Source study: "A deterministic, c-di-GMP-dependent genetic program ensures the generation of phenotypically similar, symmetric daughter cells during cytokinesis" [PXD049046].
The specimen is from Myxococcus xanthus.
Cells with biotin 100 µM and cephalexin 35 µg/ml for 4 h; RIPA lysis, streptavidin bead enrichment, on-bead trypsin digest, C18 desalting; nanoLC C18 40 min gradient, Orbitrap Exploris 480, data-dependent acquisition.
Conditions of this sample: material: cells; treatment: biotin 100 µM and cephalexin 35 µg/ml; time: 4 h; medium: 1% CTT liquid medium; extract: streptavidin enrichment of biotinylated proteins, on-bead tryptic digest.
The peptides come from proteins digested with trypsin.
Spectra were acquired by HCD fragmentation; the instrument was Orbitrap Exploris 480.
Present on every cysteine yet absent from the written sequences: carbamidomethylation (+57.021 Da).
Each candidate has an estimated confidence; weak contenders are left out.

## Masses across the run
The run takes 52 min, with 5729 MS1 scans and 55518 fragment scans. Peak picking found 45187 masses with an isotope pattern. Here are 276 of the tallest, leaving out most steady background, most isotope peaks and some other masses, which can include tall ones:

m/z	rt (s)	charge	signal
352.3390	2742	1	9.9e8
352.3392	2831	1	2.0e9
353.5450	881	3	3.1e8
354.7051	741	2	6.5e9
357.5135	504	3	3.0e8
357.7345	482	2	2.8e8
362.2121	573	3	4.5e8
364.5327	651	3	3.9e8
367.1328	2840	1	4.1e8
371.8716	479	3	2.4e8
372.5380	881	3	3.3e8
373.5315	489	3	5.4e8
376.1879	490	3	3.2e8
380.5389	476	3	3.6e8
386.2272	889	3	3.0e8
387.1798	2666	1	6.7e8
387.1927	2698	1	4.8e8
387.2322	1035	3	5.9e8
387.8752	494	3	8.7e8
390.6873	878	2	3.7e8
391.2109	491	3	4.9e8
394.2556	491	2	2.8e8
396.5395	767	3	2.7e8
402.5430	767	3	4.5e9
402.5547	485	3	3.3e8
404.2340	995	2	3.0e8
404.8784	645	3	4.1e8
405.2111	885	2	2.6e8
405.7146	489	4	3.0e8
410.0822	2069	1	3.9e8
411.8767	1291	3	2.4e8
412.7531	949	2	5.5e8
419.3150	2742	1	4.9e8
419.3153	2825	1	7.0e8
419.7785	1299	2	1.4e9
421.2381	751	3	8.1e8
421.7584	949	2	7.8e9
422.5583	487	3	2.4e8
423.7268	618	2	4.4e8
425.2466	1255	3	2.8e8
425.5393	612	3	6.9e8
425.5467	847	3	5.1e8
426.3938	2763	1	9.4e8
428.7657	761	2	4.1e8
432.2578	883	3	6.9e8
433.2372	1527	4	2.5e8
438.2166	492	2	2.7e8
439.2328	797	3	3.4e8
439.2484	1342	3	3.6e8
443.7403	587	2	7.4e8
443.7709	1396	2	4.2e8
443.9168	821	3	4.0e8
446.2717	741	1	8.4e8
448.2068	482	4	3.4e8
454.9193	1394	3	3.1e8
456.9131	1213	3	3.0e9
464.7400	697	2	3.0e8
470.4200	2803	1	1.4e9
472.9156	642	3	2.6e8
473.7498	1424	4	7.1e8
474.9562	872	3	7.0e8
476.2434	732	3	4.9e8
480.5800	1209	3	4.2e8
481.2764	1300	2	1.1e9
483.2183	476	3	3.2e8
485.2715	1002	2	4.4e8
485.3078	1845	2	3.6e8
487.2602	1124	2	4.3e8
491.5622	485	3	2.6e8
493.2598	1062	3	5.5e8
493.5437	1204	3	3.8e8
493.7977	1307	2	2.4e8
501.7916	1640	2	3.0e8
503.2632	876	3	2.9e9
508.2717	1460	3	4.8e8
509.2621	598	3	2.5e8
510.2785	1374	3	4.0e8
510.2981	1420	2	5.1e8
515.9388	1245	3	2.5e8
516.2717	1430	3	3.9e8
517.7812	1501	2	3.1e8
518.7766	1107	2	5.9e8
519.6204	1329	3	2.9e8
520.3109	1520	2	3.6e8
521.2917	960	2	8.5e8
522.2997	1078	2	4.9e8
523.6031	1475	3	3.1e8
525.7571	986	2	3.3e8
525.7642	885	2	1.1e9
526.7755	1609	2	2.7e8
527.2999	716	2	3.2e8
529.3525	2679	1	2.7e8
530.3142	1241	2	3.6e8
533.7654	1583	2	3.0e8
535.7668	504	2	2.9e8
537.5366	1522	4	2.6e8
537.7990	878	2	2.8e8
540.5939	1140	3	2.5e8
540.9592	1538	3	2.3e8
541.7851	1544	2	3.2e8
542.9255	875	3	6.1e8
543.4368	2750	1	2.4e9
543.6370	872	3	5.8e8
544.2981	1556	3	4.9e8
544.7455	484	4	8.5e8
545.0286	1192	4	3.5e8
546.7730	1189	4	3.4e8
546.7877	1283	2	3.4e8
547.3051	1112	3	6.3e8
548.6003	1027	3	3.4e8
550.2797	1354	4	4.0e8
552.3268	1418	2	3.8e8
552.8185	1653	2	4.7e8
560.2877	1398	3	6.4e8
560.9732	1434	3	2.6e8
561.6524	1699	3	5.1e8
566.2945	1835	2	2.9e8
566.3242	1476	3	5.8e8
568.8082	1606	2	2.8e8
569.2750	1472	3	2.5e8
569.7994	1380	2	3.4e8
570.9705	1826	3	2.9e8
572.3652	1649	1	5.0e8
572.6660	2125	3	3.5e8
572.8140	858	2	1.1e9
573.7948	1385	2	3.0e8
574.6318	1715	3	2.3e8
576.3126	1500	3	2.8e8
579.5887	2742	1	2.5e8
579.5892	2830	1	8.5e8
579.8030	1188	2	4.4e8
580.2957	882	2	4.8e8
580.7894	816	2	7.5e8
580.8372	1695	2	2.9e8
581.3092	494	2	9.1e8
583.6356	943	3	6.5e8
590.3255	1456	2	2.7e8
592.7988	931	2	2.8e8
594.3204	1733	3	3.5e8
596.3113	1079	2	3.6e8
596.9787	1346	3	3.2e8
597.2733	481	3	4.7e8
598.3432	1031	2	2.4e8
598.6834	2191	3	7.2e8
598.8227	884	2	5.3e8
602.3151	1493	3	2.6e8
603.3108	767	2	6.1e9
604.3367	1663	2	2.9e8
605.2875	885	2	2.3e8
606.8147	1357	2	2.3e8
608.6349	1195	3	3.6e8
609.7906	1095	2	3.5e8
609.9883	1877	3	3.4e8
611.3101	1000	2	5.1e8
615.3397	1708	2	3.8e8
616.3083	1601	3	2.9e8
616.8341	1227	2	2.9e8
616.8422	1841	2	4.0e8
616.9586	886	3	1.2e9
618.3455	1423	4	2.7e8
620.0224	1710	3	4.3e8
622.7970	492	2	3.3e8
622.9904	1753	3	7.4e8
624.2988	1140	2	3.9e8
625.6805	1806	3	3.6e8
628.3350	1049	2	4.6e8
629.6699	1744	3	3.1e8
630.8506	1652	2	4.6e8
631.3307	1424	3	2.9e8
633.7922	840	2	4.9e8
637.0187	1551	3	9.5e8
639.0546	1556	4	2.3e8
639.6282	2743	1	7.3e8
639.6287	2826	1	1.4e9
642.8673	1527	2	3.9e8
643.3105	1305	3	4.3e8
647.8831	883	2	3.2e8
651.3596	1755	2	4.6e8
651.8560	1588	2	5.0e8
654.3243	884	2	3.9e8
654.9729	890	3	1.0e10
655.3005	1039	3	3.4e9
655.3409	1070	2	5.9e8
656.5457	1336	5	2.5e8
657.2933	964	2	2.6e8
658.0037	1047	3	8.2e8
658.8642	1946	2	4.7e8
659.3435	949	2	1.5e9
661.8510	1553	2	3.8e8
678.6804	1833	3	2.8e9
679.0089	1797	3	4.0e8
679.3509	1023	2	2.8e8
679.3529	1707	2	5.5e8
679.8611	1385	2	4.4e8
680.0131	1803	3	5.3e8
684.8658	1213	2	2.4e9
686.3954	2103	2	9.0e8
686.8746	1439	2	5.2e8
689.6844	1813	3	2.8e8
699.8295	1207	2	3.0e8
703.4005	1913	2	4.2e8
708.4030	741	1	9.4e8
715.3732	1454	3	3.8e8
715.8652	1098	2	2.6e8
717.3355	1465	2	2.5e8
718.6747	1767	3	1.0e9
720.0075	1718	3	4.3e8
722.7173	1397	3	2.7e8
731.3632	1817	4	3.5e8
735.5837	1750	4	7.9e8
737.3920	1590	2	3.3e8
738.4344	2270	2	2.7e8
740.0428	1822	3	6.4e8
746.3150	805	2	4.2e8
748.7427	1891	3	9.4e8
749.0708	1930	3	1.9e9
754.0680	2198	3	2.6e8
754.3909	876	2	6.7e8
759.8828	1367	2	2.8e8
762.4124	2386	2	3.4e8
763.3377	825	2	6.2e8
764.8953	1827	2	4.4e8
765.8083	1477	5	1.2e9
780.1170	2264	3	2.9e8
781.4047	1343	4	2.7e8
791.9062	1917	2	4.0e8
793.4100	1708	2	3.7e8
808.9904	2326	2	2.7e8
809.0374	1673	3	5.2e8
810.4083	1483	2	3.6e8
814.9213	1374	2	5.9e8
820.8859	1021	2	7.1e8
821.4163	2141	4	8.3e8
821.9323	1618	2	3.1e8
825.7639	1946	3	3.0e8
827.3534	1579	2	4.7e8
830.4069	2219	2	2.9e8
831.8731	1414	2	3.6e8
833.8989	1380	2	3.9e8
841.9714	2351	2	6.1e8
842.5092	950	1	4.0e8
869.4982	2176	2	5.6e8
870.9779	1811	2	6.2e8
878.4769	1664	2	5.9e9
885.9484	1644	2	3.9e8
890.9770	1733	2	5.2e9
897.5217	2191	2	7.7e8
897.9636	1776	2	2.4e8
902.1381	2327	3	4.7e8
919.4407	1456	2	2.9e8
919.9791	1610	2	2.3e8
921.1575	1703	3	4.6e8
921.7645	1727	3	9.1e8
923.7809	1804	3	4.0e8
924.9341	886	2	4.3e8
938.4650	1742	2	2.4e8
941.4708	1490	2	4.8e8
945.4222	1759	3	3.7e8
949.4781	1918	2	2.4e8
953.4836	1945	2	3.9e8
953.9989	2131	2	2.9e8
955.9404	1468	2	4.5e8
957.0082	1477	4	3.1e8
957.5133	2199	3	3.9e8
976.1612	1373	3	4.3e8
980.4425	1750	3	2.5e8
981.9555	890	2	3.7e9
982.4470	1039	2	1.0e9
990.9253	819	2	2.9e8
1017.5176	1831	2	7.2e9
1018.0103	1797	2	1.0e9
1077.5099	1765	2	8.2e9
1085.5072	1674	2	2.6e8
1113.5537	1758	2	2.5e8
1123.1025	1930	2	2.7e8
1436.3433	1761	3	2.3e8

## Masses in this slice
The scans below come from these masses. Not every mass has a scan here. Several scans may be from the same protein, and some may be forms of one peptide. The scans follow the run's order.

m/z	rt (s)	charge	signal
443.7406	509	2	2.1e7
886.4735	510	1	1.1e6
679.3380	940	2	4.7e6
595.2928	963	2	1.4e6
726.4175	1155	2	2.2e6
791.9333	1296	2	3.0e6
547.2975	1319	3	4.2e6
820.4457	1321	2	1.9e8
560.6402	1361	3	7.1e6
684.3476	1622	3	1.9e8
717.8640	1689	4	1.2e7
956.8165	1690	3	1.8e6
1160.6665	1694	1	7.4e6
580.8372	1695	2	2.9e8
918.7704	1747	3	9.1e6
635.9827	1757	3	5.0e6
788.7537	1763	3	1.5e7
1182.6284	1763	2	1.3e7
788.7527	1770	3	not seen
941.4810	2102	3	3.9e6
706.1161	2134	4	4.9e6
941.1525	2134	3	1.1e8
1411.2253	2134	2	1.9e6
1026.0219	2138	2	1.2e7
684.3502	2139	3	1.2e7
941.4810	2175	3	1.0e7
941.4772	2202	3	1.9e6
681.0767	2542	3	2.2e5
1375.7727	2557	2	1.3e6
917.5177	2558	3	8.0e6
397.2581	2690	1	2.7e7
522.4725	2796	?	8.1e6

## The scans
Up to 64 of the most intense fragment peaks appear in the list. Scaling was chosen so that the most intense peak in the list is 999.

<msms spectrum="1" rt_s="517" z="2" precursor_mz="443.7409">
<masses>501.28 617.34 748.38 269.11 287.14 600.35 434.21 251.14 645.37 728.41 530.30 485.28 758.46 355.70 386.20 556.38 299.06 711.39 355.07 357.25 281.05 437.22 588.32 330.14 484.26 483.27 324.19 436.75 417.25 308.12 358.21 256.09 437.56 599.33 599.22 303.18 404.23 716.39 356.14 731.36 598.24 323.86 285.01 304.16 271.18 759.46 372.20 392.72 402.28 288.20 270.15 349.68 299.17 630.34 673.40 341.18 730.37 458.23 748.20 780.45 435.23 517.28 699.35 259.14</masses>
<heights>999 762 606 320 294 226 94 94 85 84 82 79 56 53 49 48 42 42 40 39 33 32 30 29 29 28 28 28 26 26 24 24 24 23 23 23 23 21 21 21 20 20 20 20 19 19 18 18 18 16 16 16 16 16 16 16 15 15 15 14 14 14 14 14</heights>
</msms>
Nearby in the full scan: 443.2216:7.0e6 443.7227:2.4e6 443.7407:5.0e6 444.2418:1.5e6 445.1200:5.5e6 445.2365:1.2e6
Ranked matches:
1) SAQVPTAGR (confidence 0.99)
Source protein: ATP synthase subunit beta (atpD, Q1CX36)
Annotated peaks: {"251.14": "y5++", "259.14": "a3+", "270.15": "internal PTA", "287.14": "b3+", "299.17": "internal AQV", "303.18": "y3+", "355.70": "y7-H2O++", "358.21": "a4+", "386.20": "b4+", "404.23": "y4+", "435.23": "parent-NH3++", "483.27": "y5-H2O+", "484.26": "y5-NH3+", "501.28": "y5+", "600.35": "y6+", "711.39": "y7-NH3+", "728.41": "y7+"}
Probably mixed in: HMSGGQLR/2 at m/z 443.22, with b2+ 269.11, y2+ 288.20, b3+ 356.14, y5+ 530.30, b6+ 598.24, y6+ 617.34, y7+ 748.38

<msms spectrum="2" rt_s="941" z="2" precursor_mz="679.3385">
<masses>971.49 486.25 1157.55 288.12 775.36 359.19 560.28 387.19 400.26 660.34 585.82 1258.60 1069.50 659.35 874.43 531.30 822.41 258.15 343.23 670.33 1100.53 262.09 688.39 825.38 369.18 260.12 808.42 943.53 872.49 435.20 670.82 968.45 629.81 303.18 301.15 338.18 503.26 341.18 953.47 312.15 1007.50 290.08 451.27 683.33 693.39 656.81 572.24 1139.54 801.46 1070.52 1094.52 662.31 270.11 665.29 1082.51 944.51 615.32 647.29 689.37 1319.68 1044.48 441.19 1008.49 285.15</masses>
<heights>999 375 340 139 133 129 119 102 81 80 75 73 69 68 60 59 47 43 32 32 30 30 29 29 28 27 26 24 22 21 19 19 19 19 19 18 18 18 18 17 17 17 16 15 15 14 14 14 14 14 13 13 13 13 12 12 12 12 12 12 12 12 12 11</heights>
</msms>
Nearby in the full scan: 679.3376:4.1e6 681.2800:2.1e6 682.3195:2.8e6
Ranked matches:
1) VTGEPVDEMGPVK (confidence 0.99)
Source protein: ATP synthase subunit beta (atpD, Q1CX36)
Annotated peaks: {"258.15": "b3+", "270.11": "internal TGE-H2O", "288.12": "internal TGE", "312.15": "internal PVD", "343.23": "y3+", "359.19": "a4+", "369.18": "b4-H2O+", "387.19": "b4+", "400.26": "y4+", "486.25": "y9++", "531.30": "y5+", "572.24": "internal PVDEM", "629.81": "y12++", "660.34": "y6+", "670.33": "parent-H2O++", "775.36": "y7+", "874.43": "y8+", "953.47": "y9-H2O+", "971.49": "y9+", "1082.51": "y10-H2O+", "1100.53": "y10+", "1139.54": "y11-H2O+", "1157.55": "y11+", "1258.60": "y12+"}

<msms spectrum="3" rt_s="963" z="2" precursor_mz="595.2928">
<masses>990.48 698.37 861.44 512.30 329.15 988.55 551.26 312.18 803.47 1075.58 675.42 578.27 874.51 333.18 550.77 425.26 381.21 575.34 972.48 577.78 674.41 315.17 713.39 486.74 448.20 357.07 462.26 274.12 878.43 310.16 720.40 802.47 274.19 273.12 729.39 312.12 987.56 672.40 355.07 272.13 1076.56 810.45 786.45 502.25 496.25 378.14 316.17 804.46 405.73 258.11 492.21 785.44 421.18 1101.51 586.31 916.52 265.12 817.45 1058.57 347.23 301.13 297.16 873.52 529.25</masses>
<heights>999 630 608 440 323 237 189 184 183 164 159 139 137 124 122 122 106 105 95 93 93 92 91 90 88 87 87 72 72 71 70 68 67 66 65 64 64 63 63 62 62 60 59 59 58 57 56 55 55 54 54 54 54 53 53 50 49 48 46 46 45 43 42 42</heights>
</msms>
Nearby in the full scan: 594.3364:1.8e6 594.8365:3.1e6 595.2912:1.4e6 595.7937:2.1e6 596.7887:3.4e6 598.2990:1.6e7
Ranked matches:
1) AQEYWSIHR (confidence 0.99)
Source protein: ATP synthase subunit beta (atpD, Q1CX36)
Annotated peaks: {"258.11": "internal QE", "312.12": "b3-NH3+", "312.18": "y2+", "329.15": "b3+", "425.26": "y3+", "486.74": "y7-H2O++", "492.21": "b4+", "512.30": "y4+", "550.77": "y8-H2O++", "551.26": "y8-NH3++", "698.37": "y5+", "861.44": "y6+", "972.48": "y7-H2O+", "990.48": "y7+", "1101.51": "y8-NH3+"}
Probably mixed in: LSNAQVIDVTK/2 at m/z 594.34, with b3+ 315.17, y3+ 347.23, y4+ 462.26, y5+ 575.34, y7+ 802.47

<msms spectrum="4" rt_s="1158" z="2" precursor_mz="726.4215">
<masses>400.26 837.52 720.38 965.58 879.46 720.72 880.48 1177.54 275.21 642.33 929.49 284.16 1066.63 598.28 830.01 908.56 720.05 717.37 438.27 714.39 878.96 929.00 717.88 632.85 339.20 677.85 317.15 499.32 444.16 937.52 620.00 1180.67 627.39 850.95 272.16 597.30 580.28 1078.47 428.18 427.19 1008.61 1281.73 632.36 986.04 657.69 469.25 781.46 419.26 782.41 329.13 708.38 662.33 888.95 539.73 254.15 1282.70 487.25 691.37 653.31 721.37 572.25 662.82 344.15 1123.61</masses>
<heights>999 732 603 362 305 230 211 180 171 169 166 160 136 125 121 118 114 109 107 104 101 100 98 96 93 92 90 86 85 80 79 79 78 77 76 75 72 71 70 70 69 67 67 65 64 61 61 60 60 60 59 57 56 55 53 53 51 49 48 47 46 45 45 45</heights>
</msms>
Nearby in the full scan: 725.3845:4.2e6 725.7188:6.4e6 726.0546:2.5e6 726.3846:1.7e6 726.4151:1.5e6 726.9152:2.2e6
Ranked matches:
1) AVTNTGAPIQVPVGK (confidence 0.90)
Source protein: ATP synthase subunit beta (atpD, Q1CX36)
Annotated peaks: {"254.15": "b3-H2O+", "272.16": "b3+", "317.15": "internal TNT", "339.20": "internal PIQ", "344.15": "internal NTGA", "400.26": "y4+", "419.26": "y8++", "438.27": "internal PIQV", "487.25": "b5+", "499.32": "y5+", "597.30": "b7-H2O+", "598.28": "b7-NH3+", "627.39": "y6+", "632.36": "y13-H2O++", "632.85": "y13-NH3++", "837.52": "y8+", "908.56": "y9+", "965.58": "y10+", "1066.63": "y11+", "1180.67": "y12+", "1281.73": "y13+"}

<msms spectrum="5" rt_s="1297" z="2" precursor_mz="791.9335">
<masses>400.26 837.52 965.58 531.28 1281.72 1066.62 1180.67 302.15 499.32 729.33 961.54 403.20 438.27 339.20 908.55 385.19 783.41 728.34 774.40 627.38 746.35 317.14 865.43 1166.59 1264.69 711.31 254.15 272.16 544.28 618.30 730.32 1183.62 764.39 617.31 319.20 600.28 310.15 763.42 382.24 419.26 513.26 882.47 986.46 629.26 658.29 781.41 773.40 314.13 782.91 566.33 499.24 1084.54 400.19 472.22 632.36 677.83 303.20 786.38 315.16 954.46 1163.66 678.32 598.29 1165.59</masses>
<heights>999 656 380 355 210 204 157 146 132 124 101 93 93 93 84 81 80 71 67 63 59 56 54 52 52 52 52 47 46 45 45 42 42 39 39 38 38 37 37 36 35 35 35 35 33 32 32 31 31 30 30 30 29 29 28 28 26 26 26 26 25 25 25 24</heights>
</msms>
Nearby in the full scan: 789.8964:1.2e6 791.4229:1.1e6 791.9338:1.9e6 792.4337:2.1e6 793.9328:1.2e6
Relative to scan 4, the neutral mass is about 131.02 Da heavier. Shared peaks include scan 4's y6+, y8+, y8++, y9+, y10+, y11+, y12+ and y13+.
Ranked matches:
1) MAVTNTGAPIQVPVGK (confidence 0.99)
Source protein: ATP synthase subunit beta (atpD, Q1CX36)
Annotated peaks: {"254.15": "internal PVG", "272.16": "internal AVT", "302.15": "b3+", "303.20": "y3+", "315.16": "internal VTN", "317.14": "internal TNT", "339.20": "internal PIQ", "382.24": "y4-H2O+", "385.19": "b4-H2O+", "400.26": "y4+", "403.20": "b4+", "419.26": "y8++", "438.27": "internal PIQV", "499.24": "b5-H2O+", "499.32": "y5+", "600.28": "b6-H2O+", "618.30": "b6+", "627.38": "y6+", "632.36": "y13-H2O++", "658.29": "b7-NH3+", "728.34": "b8-H2O+", "729.33": "b8-NH3+", "746.35": "b8+", "782.91": "parent-H2O++", "783.41": "parent-NH3++", "837.52": "y8+", "908.55": "y9+", "965.58": "y10+", "1066.62": "y11+", "1084.54": "b11+", "1163.66": "y12-NH3+", "1165.59": "b12-H2O+", "1166.59": "b12-NH3+", "1180.67": "y12+", "1183.62": "b12+", "1264.69": "y13-NH3+", "1281.72": "y13+"}

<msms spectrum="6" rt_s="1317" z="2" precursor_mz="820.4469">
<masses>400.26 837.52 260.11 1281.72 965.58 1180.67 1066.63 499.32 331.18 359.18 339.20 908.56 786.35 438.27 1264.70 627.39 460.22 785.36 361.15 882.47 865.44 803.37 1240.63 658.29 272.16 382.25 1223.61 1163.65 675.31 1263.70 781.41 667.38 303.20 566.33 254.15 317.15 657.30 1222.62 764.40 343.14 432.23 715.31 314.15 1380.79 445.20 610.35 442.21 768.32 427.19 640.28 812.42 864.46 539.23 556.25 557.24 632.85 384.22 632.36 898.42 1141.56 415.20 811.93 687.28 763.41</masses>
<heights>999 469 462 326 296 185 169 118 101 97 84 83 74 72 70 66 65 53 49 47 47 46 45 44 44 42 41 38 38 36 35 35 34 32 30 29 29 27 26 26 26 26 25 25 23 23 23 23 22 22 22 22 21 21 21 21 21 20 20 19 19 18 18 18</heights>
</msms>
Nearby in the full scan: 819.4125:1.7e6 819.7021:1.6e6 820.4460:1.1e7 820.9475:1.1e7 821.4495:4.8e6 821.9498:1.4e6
Relative to scan 5, the neutral mass is about 57.03 Da heavier. Recurring here: scan 5's y5+, y6+, y8+, y9+, y10+, y11+, y12+ and y13+. Shifted by that mass: scan 5's b3+ to 359.18 (b4+ here), b4+ to 460.22 (b5+ here), b6+ to 675.31 (b7+ here), b8+ to 803.37 (b9+ here), b11+ to 1141.56 (b12+ here).
Ranked matches:
1) GMAVTNTGAPIQVPVGK (confidence 0.99)
Source protein: ATP synthase subunit beta (atpD, Q1CX36)
Annotated peaks: {"254.15": "internal PVG", "260.11": "b3+", "272.16": "internal AVT", "303.20": "y3+", "317.15": "internal TNT", "331.18": "a4+", "339.20": "internal PIQ", "359.18": "b4+", "382.25": "y4-H2O+", "400.26": "y4+", "432.23": "a5+", "438.27": "internal PIQV", "442.21": "b5-H2O+", "460.22": "b5+", "499.32": "y5+", "556.25": "b6-H2O+", "557.24": "b6-NH3+", "610.35": "y6-NH3+", "627.39": "y6+", "632.36": "y13-H2O++", "632.85": "y13-NH3++", "657.30": "b7-H2O+", "658.29": "b7-NH3+", "675.31": "b7+", "715.31": "b8-NH3+", "785.36": "b9-H2O+", "786.35": "b9-NH3+", "803.37": "b9+", "811.93": "parent-NH3++", "837.52": "y8+", "908.56": "y9+", "965.58": "y10+", "1066.63": "y11+", "1141.56": "b12+", "1163.65": "y12-NH3+", "1180.67": "y12+", "1222.62": "b13-H2O+", "1223.61": "b13-NH3+", "1240.63": "b13+", "1263.70": "y13-H2O+", "1264.70": "y13-NH3+", "1281.72": "y13+", "1380.79": "y14+"}

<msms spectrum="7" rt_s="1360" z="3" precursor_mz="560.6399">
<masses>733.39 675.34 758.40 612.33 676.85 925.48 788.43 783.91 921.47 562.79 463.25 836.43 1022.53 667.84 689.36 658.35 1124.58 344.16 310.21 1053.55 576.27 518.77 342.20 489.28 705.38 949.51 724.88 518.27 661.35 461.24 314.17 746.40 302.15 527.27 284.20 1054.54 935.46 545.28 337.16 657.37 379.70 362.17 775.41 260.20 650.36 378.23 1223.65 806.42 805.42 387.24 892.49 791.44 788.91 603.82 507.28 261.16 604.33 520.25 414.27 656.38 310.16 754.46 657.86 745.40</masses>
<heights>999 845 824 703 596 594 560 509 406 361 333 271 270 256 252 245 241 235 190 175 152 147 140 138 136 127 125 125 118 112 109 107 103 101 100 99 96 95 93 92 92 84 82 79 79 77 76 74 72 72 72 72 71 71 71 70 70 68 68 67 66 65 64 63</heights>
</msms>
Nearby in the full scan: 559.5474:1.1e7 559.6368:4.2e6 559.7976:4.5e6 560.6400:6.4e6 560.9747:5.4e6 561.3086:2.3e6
Ranked matches:
1) LTLEVAQHLGENTVR (confidence 0.99)
Source protein: ATP synthase subunit beta (atpD, Q1CX36)
Annotated peaks: {"310.21": "b3-H2O+", "337.16": "internal AQH", "342.20": "internal LEV", "463.25": "y8++", "489.28": "y4+", "518.27": "y9-H2O++", "518.77": "y9-NH3++", "527.27": "y9++", "562.79": "y10++", "603.82": "y11-NH3++", "612.33": "y11++", "667.84": "y12-H2O++", "675.34": "y6+", "676.85": "y12++", "724.88": "y13-NH3++", "733.39": "y13++", "775.41": "y14-NH3++", "783.91": "y14++", "788.43": "y7+", "892.49": "b8+", "925.48": "y8+", "1053.55": "y9+", "1124.58": "y10+", "1223.65": "y11+"}

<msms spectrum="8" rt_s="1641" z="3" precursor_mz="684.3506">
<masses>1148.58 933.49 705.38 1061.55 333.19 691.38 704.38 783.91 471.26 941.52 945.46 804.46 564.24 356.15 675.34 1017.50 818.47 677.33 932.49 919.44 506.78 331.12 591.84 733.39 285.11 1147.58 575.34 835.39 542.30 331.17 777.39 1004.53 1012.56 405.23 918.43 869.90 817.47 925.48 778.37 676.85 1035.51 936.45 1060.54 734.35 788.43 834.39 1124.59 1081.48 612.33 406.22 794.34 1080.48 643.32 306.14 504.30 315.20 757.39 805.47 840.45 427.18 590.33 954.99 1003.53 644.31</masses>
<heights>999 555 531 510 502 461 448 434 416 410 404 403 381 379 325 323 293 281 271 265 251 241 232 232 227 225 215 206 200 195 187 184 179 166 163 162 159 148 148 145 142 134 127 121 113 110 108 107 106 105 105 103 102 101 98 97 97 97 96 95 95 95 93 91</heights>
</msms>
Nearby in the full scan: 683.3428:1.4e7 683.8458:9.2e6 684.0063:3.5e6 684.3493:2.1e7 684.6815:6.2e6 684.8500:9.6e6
Compared with scan 7, the neutral mass is about 371.13 Da heavier. Shared peaks include that scan's y6+, y7+, y8+, y11++, y12++, y13++ and y14++.
Ranked matches:
1) AADNLTLEVAQHLGENTVR (confidence 0.90)
Source protein: ATP synthase subunit beta (atpD, Q1CX36)
Annotated peaks: {"471.26": "y4-H2O+", "612.33": "y11++", "675.34": "y6+", "676.85": "y12++", "733.39": "y13++", "783.91": "y14++", "788.43": "y7+", "840.45": "y15++", "925.48": "y8+", "954.99": "y17++"}

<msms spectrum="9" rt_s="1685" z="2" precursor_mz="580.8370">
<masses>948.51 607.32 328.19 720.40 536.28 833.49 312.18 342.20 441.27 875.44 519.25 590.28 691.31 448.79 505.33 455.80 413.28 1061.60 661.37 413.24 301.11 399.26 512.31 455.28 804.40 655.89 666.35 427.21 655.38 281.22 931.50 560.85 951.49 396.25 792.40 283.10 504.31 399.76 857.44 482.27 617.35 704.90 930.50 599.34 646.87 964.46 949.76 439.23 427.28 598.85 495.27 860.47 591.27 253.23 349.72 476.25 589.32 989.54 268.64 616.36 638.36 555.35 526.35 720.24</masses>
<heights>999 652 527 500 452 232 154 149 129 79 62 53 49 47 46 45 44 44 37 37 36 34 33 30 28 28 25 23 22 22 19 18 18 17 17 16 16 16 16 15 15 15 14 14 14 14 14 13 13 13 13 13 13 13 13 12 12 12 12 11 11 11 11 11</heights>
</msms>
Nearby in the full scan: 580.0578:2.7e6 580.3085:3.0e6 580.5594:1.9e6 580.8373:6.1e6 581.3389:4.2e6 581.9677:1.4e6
Ranked matches:
1) VIDLLAPYTR (confidence 0.99)
Source protein: ATP synthase subunit beta (atpD, Q1CX36)
Annotated peaks: {"328.19": "b3+", "342.20": "internal IDL", "413.24": "internal DLLA", "413.28": "a4+", "439.23": "y3+", "441.27": "b4+", "455.28": "internal IDLL", "519.25": "y4-NH3+", "536.28": "y4+", "607.32": "y5+", "720.40": "y6+", "833.49": "y7+", "930.50": "y8-H2O+", "948.51": "y8+", "1061.60": "y9+"}

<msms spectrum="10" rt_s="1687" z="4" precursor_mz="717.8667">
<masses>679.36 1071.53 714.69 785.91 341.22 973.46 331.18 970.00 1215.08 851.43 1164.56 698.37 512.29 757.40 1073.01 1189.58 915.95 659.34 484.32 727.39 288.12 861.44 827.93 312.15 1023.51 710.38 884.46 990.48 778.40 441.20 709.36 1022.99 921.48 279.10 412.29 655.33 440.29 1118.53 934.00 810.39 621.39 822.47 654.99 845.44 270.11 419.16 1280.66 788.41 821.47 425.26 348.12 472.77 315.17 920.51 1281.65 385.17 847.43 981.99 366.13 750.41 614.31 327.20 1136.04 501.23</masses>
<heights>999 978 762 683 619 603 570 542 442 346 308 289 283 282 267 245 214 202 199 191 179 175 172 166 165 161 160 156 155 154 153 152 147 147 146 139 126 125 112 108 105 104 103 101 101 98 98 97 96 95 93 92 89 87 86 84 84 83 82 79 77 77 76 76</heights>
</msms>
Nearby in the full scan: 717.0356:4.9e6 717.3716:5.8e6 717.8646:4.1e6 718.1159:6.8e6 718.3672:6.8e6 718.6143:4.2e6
Against scan 3, this peptide measures about 1678.87 Da heavier. The peaks in common include that scan's y3+, y4+, y5+, y6+ and y7+.
Ranked matches:
1) ILNVTGEPVDEMGPVKAQEYWSIHR (confidence 0.99)
Source protein: ATP synthase subunit beta (atpD, Q1CX36)
Annotated peaks: {"270.11": "internal TGE-H2O", "288.12": "internal TGE", "315.17": "internal NVT", "327.20": "internal LNV", "341.22": "b3+", "385.17": "internal TGEP", "412.29": "a4+", "425.26": "y3+", "440.29": "b4+", "441.20": "internal EPVD", "512.29": "y4+", "659.34": "y10++", "698.37": "y5+", "710.38": "b7-NH3+", "714.69": "y18+++", "727.39": "b7+", "757.40": "y12++", "785.91": "y13++", "810.39": "y21+++", "851.43": "y14++", "861.44": "y6+", "915.95": "y15++", "973.46": "y16++", "990.48": "y7+", "1022.99": "y17++", "1071.53": "y18++", "1118.53": "y8+", "1136.04": "y19++", "1164.56": "y20++", "1189.58": "y9+", "1215.08": "y21++"}

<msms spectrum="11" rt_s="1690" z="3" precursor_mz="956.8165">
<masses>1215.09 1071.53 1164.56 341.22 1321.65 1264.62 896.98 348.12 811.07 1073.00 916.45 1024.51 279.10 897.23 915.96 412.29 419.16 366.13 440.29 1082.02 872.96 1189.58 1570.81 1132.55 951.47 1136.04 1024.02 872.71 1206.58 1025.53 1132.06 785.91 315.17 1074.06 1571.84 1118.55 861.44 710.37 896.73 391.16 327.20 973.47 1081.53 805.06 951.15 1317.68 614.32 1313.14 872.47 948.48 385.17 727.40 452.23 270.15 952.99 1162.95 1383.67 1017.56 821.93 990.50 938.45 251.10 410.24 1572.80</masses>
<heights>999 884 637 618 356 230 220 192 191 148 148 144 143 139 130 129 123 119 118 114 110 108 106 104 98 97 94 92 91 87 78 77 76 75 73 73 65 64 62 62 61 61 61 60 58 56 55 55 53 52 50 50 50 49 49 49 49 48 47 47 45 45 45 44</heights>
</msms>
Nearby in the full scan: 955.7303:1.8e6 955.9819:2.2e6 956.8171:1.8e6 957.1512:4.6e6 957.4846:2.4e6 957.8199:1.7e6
Same neutral mass as scan 10, in a different charge state and at about the same time. Shared peaks include scan 10's y9+, y13++, y15++, y16++, y18++, y19++, y20++ and y21++.
Ranked matches:
1) ILNVTGEPVDEMGPVKAQEYWSIHR (confidence 0.99)
Source protein: ATP synthase subunit beta (atpD, Q1CX36)
Annotated peaks: {"315.17": "internal NVT", "327.20": "internal LNV", "341.22": "b3+", "385.17": "internal TGEP", "412.29": "a4+", "440.29": "b4+", "710.37": "b7-NH3+", "727.40": "b7+", "785.91": "y13++", "861.44": "y6+", "915.96": "y15++", "951.15": "parent-NH3+++", "973.47": "y16++", "1071.53": "y18++", "1118.55": "y8+", "1136.04": "y19++", "1164.56": "y20++", "1189.58": "y9+", "1206.58": "y21-NH3++", "1215.09": "y21++", "1264.62": "y22++", "1313.14": "y23-NH3++", "1317.68": "y10+", "1321.65": "y23++", "1570.81": "y13+"}

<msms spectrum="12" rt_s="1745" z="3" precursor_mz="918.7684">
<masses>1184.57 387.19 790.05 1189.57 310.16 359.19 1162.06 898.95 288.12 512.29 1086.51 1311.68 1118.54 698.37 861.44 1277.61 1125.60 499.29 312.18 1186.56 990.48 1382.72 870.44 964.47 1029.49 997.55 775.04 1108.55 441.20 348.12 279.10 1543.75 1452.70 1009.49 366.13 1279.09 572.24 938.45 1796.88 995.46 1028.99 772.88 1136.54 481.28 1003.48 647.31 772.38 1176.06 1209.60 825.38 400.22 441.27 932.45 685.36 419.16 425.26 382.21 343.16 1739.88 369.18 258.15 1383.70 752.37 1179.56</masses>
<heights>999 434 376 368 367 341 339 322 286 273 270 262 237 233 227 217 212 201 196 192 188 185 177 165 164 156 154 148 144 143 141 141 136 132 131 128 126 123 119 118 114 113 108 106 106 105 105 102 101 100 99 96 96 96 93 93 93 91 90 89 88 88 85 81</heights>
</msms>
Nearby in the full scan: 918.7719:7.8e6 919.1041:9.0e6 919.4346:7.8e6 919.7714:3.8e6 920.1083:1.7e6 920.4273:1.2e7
Relative to scan 11, the neutral mass is about 114.14 Da lighter. The peaks in common include scan 11's y6+, y8+ and y9+.
Ranked matches:
1) VTGEPVDEMGPVK[Biotin]AQEYWSIHR (confidence 0.90)
Source protein: ATP synthase subunit beta (atpD, Q1CX36)
Annotated peaks: {"258.15": "b3+", "288.12": "internal TGE", "312.18": "y2+", "359.19": "a4+", "369.18": "b4-H2O+", "387.19": "b4+", "425.26": "y3+", "441.20": "internal EPVD", "512.29": "y4+", "572.24": "internal PVDEM", "698.37": "y5+", "772.38": "y10++", "772.88": "y10++ M+1", "861.44": "y6+", "870.44": "y12++", "898.95": "y13++", "964.47": "y14++", "990.48": "y7+", "1028.99": "y15++", "1029.49": "y15++ M+1", "1086.51": "y16++", "1118.54": "y8+", "1176.06": "y18-NH3++", "1184.57": "y18++", "1189.57": "y9+", "1277.61": "y20++", "1543.75": "y10+", "1739.88": "y12+", "1796.88": "y13+"}

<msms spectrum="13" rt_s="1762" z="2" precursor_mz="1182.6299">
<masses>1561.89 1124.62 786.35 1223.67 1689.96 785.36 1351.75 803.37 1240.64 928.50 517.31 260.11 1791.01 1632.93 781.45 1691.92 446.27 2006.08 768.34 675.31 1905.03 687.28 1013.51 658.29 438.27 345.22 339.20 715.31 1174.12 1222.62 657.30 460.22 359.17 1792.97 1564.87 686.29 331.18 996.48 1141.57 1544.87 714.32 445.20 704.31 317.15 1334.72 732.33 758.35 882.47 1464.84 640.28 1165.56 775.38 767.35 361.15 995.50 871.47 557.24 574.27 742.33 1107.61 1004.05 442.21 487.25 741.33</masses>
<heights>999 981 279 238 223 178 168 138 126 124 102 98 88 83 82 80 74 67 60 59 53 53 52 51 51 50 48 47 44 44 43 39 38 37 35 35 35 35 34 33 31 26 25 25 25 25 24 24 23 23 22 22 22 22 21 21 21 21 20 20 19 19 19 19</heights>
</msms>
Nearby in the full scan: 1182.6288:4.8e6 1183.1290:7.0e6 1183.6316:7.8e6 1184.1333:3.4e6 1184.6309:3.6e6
Relative to scan 6, this peptide measures about 724.37 Da heavier. Shared peaks include that scan's b3+, b4+, b5+, b7+, b9+, b12+ and b13+. Moved by the same mass: that scan's y4+ to 1124.62 (y9+ here), y6+ to 1351.75 (y11+ here), y8+ to 1561.89 (y13+ here), y9+ to 1632.93 (y14+ here), y10+ to 1689.96 (y15+ here).
Ranked matches:
1) GMAVTNTGAPIQVPVGK[Biotin]ATLGR (confidence 0.90)
Source protein: ATP synthase subunit beta (atpD, Q1CX36)
Annotated peaks: {"260.11": "b3+", "317.15": "internal TNT", "331.18": "a4+", "339.20": "internal PIQ", "345.22": "y3+", "359.17": "b4+", "438.27": "internal PIQV", "442.21": "b5-H2O+", "446.27": "y4+", "460.22": "b5+", "517.31": "y5+", "557.24": "b6-NH3+", "574.27": "b6+", "657.30": "b7-H2O+", "658.29": "b7-NH3+", "675.31": "b7+", "714.32": "b8-H2O+", "715.31": "b8-NH3+", "732.33": "b8+", "775.38": "a9+", "781.45": "y13++", "785.36": "b9-H2O+", "786.35": "b9-NH3+", "803.37": "b9+", "928.50": "y7+", "995.50": "b11-H2O+", "996.48": "b11-NH3+", "1013.51": "b11+", "1107.61": "y9-NH3+", "1124.62": "y9+", "1141.57": "b12+", "1174.12": "parent-NH3++", "1222.62": "b13-H2O+", "1240.64": "b13+", "1334.72": "y11-NH3+", "1351.75": "y11+", "1464.84": "y12+", "1544.87": "y13-NH3+", "1561.89": "y13+", "1632.93": "y14+", "1689.96": "y15+", "1791.01": "y16+", "1905.03": "y17+", "2006.08": "y18+"}

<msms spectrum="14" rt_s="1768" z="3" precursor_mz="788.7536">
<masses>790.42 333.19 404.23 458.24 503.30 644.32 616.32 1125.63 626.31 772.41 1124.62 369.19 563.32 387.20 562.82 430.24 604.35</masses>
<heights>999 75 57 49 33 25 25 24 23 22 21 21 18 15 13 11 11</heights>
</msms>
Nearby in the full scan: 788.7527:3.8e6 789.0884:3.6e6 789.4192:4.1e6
Ranked matches: unidentified

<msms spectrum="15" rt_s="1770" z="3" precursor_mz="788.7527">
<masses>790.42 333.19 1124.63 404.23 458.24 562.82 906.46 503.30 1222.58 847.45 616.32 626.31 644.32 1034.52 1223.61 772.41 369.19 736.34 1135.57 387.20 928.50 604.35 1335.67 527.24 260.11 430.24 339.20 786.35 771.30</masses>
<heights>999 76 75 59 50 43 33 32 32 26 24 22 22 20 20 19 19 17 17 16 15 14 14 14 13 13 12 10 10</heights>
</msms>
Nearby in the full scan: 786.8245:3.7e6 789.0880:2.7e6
Ranked matches:
1) GMAVTNTGAPIQVPVGK[Biotin]ATLGR (confidence 0.30)
2) something else (confidence 0.70)
Source protein: ATP synthase subunit beta (atpD, Q1CX36), if the peptide is right
Annotated peaks: {"260.11": "b3+", "562.82": "y9++", "786.35": "b9-NH3+", "928.50": "y7+", "1124.63": "y9+", "1223.61": "b13-NH3+"}

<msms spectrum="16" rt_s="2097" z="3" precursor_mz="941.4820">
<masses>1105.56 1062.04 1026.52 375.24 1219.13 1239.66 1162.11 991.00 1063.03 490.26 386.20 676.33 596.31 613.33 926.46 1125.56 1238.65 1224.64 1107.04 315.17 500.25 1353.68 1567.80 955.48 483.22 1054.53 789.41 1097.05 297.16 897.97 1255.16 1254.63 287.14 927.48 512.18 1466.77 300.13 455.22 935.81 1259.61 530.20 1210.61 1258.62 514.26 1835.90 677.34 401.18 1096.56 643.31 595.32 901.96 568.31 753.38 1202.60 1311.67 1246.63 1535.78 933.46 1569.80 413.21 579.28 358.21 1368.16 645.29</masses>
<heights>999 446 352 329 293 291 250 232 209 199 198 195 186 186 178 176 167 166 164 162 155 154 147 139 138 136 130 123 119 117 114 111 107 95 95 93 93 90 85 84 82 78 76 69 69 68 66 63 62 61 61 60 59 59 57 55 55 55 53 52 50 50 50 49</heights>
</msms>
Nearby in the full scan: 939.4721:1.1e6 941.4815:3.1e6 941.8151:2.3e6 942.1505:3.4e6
Ranked matches:
1) VTNANLSAAADNLTLEVAQHLGEN[Deamidated]TVR (confidence 0.99)
Source protein: ATP synthase subunit beta (atpD, Q1CX36)
Annotated peaks: {"287.14": "internal TNA", "297.16": "b3-H2O+", "300.13": "internal NAN", "315.17": "b3+", "358.21": "y3-NH3+", "375.24": "y3+", "386.20": "b4+", "401.18": "internal TNAN", "413.21": "internal NANL", "455.22": "y8-NH3++", "483.22": "b5-NH3+", "490.26": "y4+", "500.25": "b5+", "595.32": "b6-H2O+", "596.31": "b6-NH3+", "613.33": "b6+", "676.33": "y6+", "677.34": "y12++", "753.38": "b8-H2O+", "789.41": "y7+", "897.97": "y16++", "926.46": "y8+", "935.81": "parent-NH3+++", "955.48": "y17++", "991.00": "y18++", "1026.52": "y19++", "1054.53": "y9+", "1062.04": "y20++", "1096.56": "y21-H2O++", "1097.05": "y21-NH3++", "1105.56": "y21++", "1125.56": "y10+", "1162.11": "y22++", "1210.61": "y23-NH3++", "1219.13": "y23++", "1224.64": "y11+", "1254.63": "y24++", "1311.67": "y25++", "1353.68": "y12+", "1466.77": "y13+", "1567.80": "y14+"}

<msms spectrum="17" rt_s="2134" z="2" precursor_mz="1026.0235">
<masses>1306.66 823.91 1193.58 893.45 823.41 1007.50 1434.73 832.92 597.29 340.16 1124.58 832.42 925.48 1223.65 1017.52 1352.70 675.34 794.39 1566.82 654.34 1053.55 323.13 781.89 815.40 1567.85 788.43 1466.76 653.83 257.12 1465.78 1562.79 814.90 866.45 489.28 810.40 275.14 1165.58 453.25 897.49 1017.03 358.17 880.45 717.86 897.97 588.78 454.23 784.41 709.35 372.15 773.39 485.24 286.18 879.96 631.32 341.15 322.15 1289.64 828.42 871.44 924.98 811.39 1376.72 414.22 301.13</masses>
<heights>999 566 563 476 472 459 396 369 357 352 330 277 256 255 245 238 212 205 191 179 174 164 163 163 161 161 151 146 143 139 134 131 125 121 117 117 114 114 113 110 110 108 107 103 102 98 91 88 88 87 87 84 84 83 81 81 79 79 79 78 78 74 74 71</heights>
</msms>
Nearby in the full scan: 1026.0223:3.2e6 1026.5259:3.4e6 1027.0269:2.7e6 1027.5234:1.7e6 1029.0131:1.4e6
The same neutral mass as scan 8, in a different charge state, but 8 min later. The peaks in common include that scan's y6+, y7+ and y8+.
Ranked matches:
1) AADNLTLEVAQHLGENTVR (confidence 0.99)
Source protein: ATP synthase subunit beta (atpD, Q1CX36)
Annotated peaks: {"372.15": "b4+", "485.24": "b5+", "489.28": "y4+", "675.34": "y6+", "773.39": "b15-NH3++", "781.89": "b15++", "788.43": "y7+", "810.40": "b8-H2O+", "811.39": "b8-NH3+", "828.42": "b8+", "880.45": "b17-H2O++", "897.49": "y16++", "925.48": "y8+", "1017.03": "parent-H2O++", "1017.52": "parent-NH3++", "1053.55": "y9+", "1124.58": "y10+", "1223.65": "y11+", "1352.70": "y12+", "1376.72": "b13+", "1465.78": "y13+", "1562.79": "b15+", "1566.82": "y14+"}

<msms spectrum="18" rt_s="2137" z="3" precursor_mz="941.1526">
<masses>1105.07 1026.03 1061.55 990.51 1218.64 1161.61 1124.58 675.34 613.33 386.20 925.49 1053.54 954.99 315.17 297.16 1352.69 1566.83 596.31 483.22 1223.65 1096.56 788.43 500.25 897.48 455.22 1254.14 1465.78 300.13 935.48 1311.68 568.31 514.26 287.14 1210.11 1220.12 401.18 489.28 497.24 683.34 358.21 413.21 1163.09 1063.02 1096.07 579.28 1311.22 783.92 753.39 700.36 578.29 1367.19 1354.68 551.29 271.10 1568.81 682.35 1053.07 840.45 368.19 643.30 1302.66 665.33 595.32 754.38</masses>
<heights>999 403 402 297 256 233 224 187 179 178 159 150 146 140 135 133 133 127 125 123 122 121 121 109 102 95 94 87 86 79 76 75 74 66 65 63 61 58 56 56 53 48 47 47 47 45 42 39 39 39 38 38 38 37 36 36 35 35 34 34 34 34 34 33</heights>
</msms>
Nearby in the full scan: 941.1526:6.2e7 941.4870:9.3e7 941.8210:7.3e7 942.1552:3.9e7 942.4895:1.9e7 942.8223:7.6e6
Relative to scan 16, the neutral mass is about 0.99 Da lighter. Recurring here: that scan's b3+, b4+, b5+ and b6+. Moved by the same mass: scan 16's y4+ to 489.28, y6+ to 675.34, y7+ to 788.43, y8+ to 925.49, y9+ to 1053.54.
Ranked matches:
1) VTNANLSAAADNLTLEVAQHLGENTVR (confidence 0.99)
Source protein: ATP synthase subunit beta (atpD, Q1CX36)
Annotated peaks: {"287.14": "internal TNA", "297.16": "b3-H2O+", "300.13": "internal NAN", "315.17": "b3+", "358.21": "y3-NH3+", "368.19": "b4-H2O+", "386.20": "b4+", "401.18": "internal TNAN", "413.21": "internal NANL", "483.22": "b5-NH3+", "489.28": "y4+", "500.25": "b5+", "595.32": "b6-H2O+", "596.31": "b6-NH3+", "613.33": "b6+", "675.34": "y6+", "682.35": "b7-H2O+", "683.34": "b7-NH3+", "700.36": "b7+", "753.39": "b8-H2O+", "754.38": "b8-NH3+", "783.92": "y14++", "788.43": "y7+", "897.48": "y16++", "925.49": "y8+", "935.48": "parent-NH3+++", "954.99": "y17++", "990.51": "y18++", "1026.03": "y19++", "1053.54": "y9+", "1061.55": "y20++", "1096.56": "y21-NH3++", "1105.07": "y21++", "1124.58": "y10+", "1161.61": "y22++", "1210.11": "y23-NH3++", "1218.64": "y23++", "1223.65": "y11+", "1254.14": "y24++", "1302.66": "y25-NH3++", "1352.69": "y12+", "1465.78": "y13+", "1566.83": "y14+"}

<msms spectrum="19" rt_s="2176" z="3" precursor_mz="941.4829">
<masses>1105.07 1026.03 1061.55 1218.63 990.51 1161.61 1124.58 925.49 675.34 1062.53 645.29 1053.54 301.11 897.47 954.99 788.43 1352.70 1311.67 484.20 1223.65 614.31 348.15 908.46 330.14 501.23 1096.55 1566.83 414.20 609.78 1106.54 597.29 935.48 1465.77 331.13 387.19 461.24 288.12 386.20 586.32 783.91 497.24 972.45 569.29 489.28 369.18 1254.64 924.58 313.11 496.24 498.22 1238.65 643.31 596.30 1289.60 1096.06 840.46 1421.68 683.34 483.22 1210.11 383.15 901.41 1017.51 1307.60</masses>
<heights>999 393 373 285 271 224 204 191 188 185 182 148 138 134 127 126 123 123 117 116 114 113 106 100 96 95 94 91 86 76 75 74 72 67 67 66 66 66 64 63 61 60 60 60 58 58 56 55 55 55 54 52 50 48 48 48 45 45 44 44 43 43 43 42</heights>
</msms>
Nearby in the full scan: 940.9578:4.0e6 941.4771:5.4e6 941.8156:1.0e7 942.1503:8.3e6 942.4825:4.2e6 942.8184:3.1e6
Relative to scan 18, the neutral mass is about 0.99 Da heavier. Shared peaks include scan 18's y16++, y17++, y18++, y19++, y20++, y21++, y22++ and y23++. Shifted by that mass: scan 18's b4+ to 387.19, b5+ to 501.23, b6+ to 614.31.
Ranked matches:
1) VTN[Deamidated]ANLSAAADNLTLEVAQHLGENTVR (confidence 0.75)
2) VTNAN[Deamidated]LSAAADNLTLEVAQHLGENTVR (confidence 0.15)
Too few site-determining ions to place the modification firmly.
Source protein: ATP synthase subunit beta (atpD, Q1CX36)
Annotated peaks (top candidate): {"288.12": "internal TN[Deamidated]A", "301.11": "internal N[Deamidated]AN", "369.18": "b4-H2O+", "386.20": "y7-NH3++", "387.19": "b4+", "414.20": "internal N[Deamidated]ANL", "483.22": "b5-H2O+", "484.20": "b5-NH3+", "489.28": "y4+", "501.23": "b5+", "586.32": "a6+", "596.30": "b6-H2O+", "597.29": "b6-NH3+", "614.31": "b6+", "675.34": "y6+", "683.34": "b7-H2O+", "783.91": "y14++", "788.43": "y7+", "840.46": "y15++", "897.47": "y16++", "908.46": "y8-NH3+", "925.49": "y8+", "935.48": "parent-H2O+++", "954.99": "y17++", "990.51": "y18++", "1017.51": "y19-NH3++", "1026.03": "y19++", "1053.54": "y9+", "1061.55": "y20++", "1096.06": "y21-H2O++", "1096.55": "y21-NH3++", "1105.07": "y21++", "1124.58": "y10+", "1161.61": "y22++", "1210.11": "y23-NH3++", "1218.63": "y23++", "1223.65": "y11+", "1311.67": "y25++", "1352.70": "y12+", "1465.77": "y13+", "1566.83": "y14+"}

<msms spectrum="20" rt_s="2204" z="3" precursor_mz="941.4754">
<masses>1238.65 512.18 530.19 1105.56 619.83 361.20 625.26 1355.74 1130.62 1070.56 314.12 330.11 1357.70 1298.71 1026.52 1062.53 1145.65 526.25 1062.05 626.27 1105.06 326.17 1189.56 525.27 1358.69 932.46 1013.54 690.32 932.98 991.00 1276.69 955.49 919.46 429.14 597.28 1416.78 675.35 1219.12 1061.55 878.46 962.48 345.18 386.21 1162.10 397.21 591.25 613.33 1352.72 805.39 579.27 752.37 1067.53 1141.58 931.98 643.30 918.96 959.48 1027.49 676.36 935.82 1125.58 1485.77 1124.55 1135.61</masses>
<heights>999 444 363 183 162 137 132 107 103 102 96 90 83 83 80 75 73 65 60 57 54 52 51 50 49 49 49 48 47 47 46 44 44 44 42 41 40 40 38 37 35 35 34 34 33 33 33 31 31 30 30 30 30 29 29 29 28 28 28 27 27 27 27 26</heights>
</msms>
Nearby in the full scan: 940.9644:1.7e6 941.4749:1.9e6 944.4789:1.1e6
The same precursor as scan 16, but 2 min later. A modification may sit on another residue here, which would move the fragments between the two sites. The peaks in common include scan 16's b6+, y17++, y18++, y19++, y20++, y21++, y22++ and y23++.
Ranked matches:
1) VTNANLSAAADN[Deamidated]LTLEVAQHLGENTVR (confidence 0.55)
2) VTNANLSAAADNLTLEVAQ[Deamidated]HLGENTVR (confidence 0.15)
3) VTNANLSAAADNLTLEVAQHLGEN[Deamidated]TVR (confidence 0.05)
4) something else (confidence 0.25)
Too few site-determining ions to place the modification firmly.
Source protein: ATP synthase subunit beta (atpD, Q1CX36), if the peptide is right
Annotated peaks (top candidate): {"386.21": "b4+", "613.33": "b6+", "675.35": "y6+", "935.82": "parent-NH3+++", "955.49": "y17++", "991.00": "y18++", "1026.52": "y19++", "1062.05": "y20++", "1105.56": "y21++", "1162.10": "y22++", "1219.12": "y23++", "1352.72": "y12+"}

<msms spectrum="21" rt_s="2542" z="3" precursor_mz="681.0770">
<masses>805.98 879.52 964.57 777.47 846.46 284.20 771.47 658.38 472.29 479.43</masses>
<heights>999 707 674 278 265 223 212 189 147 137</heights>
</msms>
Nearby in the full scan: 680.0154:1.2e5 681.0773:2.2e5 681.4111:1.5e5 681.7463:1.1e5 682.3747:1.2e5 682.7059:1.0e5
Ranked matches:
1) IGLFGGAGVGKTVLLQELIR (confidence 0.90)
Source protein: ATP synthase subunit beta (atpD, Q1CX36)
Annotated peaks: {"284.20": "b3+", "658.38": "y5+", "771.47": "y6+", "777.47": "y15++", "805.98": "y16++", "879.52": "y17++", "964.57": "y19++"}

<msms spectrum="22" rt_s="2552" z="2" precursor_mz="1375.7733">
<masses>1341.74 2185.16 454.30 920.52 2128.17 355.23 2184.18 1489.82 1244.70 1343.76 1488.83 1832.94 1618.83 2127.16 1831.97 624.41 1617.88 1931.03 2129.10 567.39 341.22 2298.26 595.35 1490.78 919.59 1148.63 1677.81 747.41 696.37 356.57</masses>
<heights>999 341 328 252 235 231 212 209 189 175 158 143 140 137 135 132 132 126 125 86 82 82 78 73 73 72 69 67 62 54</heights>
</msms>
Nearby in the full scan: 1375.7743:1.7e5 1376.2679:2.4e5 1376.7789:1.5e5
Ranked matches:
1) IIQVLGPVVDVEFPPGGLPEVYTALK (confidence 0.90)
Source protein: ATP synthase subunit beta (atpD, Q1CX36)
Annotated peaks: {"355.23": "b3+", "454.30": "b4+", "567.39": "b5+", "595.35": "y5+", "624.41": "b6+", "919.59": "b9+", "920.52": "y8+", "1244.70": "y12+", "1341.74": "y13+", "1488.83": "y14+", "1489.82": "b14-NH3+", "1617.88": "y15+", "1831.97": "y17+", "1931.03": "y18+", "2127.16": "y20+", "2128.17": "y20+ M+1", "2184.18": "y21+"}

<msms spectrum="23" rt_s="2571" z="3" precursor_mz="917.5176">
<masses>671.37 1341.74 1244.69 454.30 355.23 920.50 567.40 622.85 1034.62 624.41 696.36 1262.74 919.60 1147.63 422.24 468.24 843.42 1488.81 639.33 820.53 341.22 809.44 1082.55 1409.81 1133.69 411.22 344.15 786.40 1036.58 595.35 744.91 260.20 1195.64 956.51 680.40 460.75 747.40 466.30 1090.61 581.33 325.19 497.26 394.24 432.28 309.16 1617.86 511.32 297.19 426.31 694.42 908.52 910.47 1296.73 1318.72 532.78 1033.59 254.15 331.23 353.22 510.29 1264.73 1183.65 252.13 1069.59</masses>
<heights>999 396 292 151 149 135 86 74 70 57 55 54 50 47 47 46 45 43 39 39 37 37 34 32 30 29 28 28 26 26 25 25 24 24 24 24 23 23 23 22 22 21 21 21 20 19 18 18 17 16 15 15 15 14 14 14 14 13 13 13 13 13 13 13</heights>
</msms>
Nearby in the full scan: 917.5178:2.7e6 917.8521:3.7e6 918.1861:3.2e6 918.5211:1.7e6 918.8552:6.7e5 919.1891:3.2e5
Same neutral mass as scan 22, at another charge and at about the same time. Shared peaks include scan 22's b6+, b9+, y5+, y8+, y12+, y13+, y14+ and y15+.
Ranked matches:
1) IIQVLGPVVDVEFPPGGLPEVYTALK (confidence 0.99)
Source protein: ATP synthase subunit beta (atpD, Q1CX36)
Annotated peaks: {"252.13": "internal PPG", "254.15": "internal GPV", "260.20": "y2+", "309.16": "internal PPGG", "325.19": "internal PGGL", "331.23": "y3+", "341.22": "internal IQV", "344.15": "internal DVE", "353.22": "internal GPVV", "355.23": "b3+", "411.22": "internal PVVD", "422.24": "internal PPGGL", "426.31": "a4+", "432.28": "y4+", "454.30": "b4+", "460.75": "y8++", "510.29": "internal PVVDV", "595.35": "y5+", "622.85": "y12++", "624.41": "b6+", "639.33": "internal PVVDVE", "671.37": "y13++", "694.42": "y6+", "744.91": "y14++", "820.53": "b8+", "919.60": "b9+", "920.50": "y8+", "1033.59": "y9+", "1034.62": "b10+", "1090.61": "y10+", "1133.69": "b11+", "1147.63": "y11+", "1244.69": "y12+", "1262.74": "b12+", "1341.74": "y13+", "1409.81": "b13+", "1488.81": "y14+", "1617.86": "y15+"}

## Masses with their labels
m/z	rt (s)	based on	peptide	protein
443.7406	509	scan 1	SAQVPTAGR	atpD
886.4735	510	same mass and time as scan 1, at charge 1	SAQVPTAGR	atpD
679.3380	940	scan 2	VTGEPVDEMGPVK	atpD
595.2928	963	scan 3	AQEYWSIHR	atpD
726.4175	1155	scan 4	AVTNTGAPIQVPVGK	atpD
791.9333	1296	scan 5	MAVTNTGAPIQVPVGK	atpD
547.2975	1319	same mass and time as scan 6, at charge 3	GMAVTNTGAPIQVPVGK	atpD
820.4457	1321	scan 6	GMAVTNTGAPIQVPVGK	atpD
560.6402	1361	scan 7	LTLEVAQHLGENTVR	atpD
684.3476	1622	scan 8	AADNLTLEVAQHLGENTVR	atpD
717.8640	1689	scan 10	ILNVTGEPVDEMGPVKAQEYWSIHR	atpD
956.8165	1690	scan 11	ILNVTGEPVDEMGPVKAQEYWSIHR	atpD
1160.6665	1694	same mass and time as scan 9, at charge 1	VIDLLAPYTR	atpD
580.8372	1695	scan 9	VIDLLAPYTR	atpD
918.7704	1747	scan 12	VTGEPVDEMGPVK[Biotin]AQEYWSIHR	atpD
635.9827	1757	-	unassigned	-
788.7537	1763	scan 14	unassigned	-
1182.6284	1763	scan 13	GMAVTNTGAPIQVPVGK[Biotin]ATLGR	atpD
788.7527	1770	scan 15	GMAVTNTGAPIQVPVGK[Biotin]ATLGR (only a guess)	atpD, if the peptide is right
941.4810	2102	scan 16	VTNANLSAAADNLTLEVAQHLGEN[Deamidated]TVR	atpD
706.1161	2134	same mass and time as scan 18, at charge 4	VTNANLSAAADNLTLEVAQHLGENTVR	atpD
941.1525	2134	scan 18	VTNANLSAAADNLTLEVAQHLGENTVR	atpD
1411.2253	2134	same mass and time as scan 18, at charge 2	VTNANLSAAADNLTLEVAQHLGENTVR	atpD
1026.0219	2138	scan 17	AADNLTLEVAQHLGENTVR	atpD
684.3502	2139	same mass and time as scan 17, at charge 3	AADNLTLEVAQHLGENTVR	atpD
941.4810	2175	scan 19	VTN[Deamidated]ANLSAAADNLTLEVAQHLGENTVR (site uncertain)	atpD
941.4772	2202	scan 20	VTNANLSAAADN[Deamidated]LTLEVAQHLGENTVR (uncertain)	atpD, if the peptide is right
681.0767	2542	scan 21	IGLFGGAGVGKTVLLQELIR	atpD
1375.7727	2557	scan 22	IIQVLGPVVDVEFPPGGLPEVYTALK	atpD
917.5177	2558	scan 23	IIQVLGPVVDVEFPPGGLPEVYTALK	atpD
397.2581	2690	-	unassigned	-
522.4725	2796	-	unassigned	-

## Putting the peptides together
- Scans 1, 2, 3, 4, 5, 6, 7, 8, 9, 10, 11, 12, 13, 16, 17, 18, 19, 21, 22 and 23: 15 peptides of ATP synthase subunit beta (atpD, Q1CX36). These scans cover residues 2-63, 76-122, 143-152 and 156-175 of its 481 residues. Scans 15 and 20 may belong here too.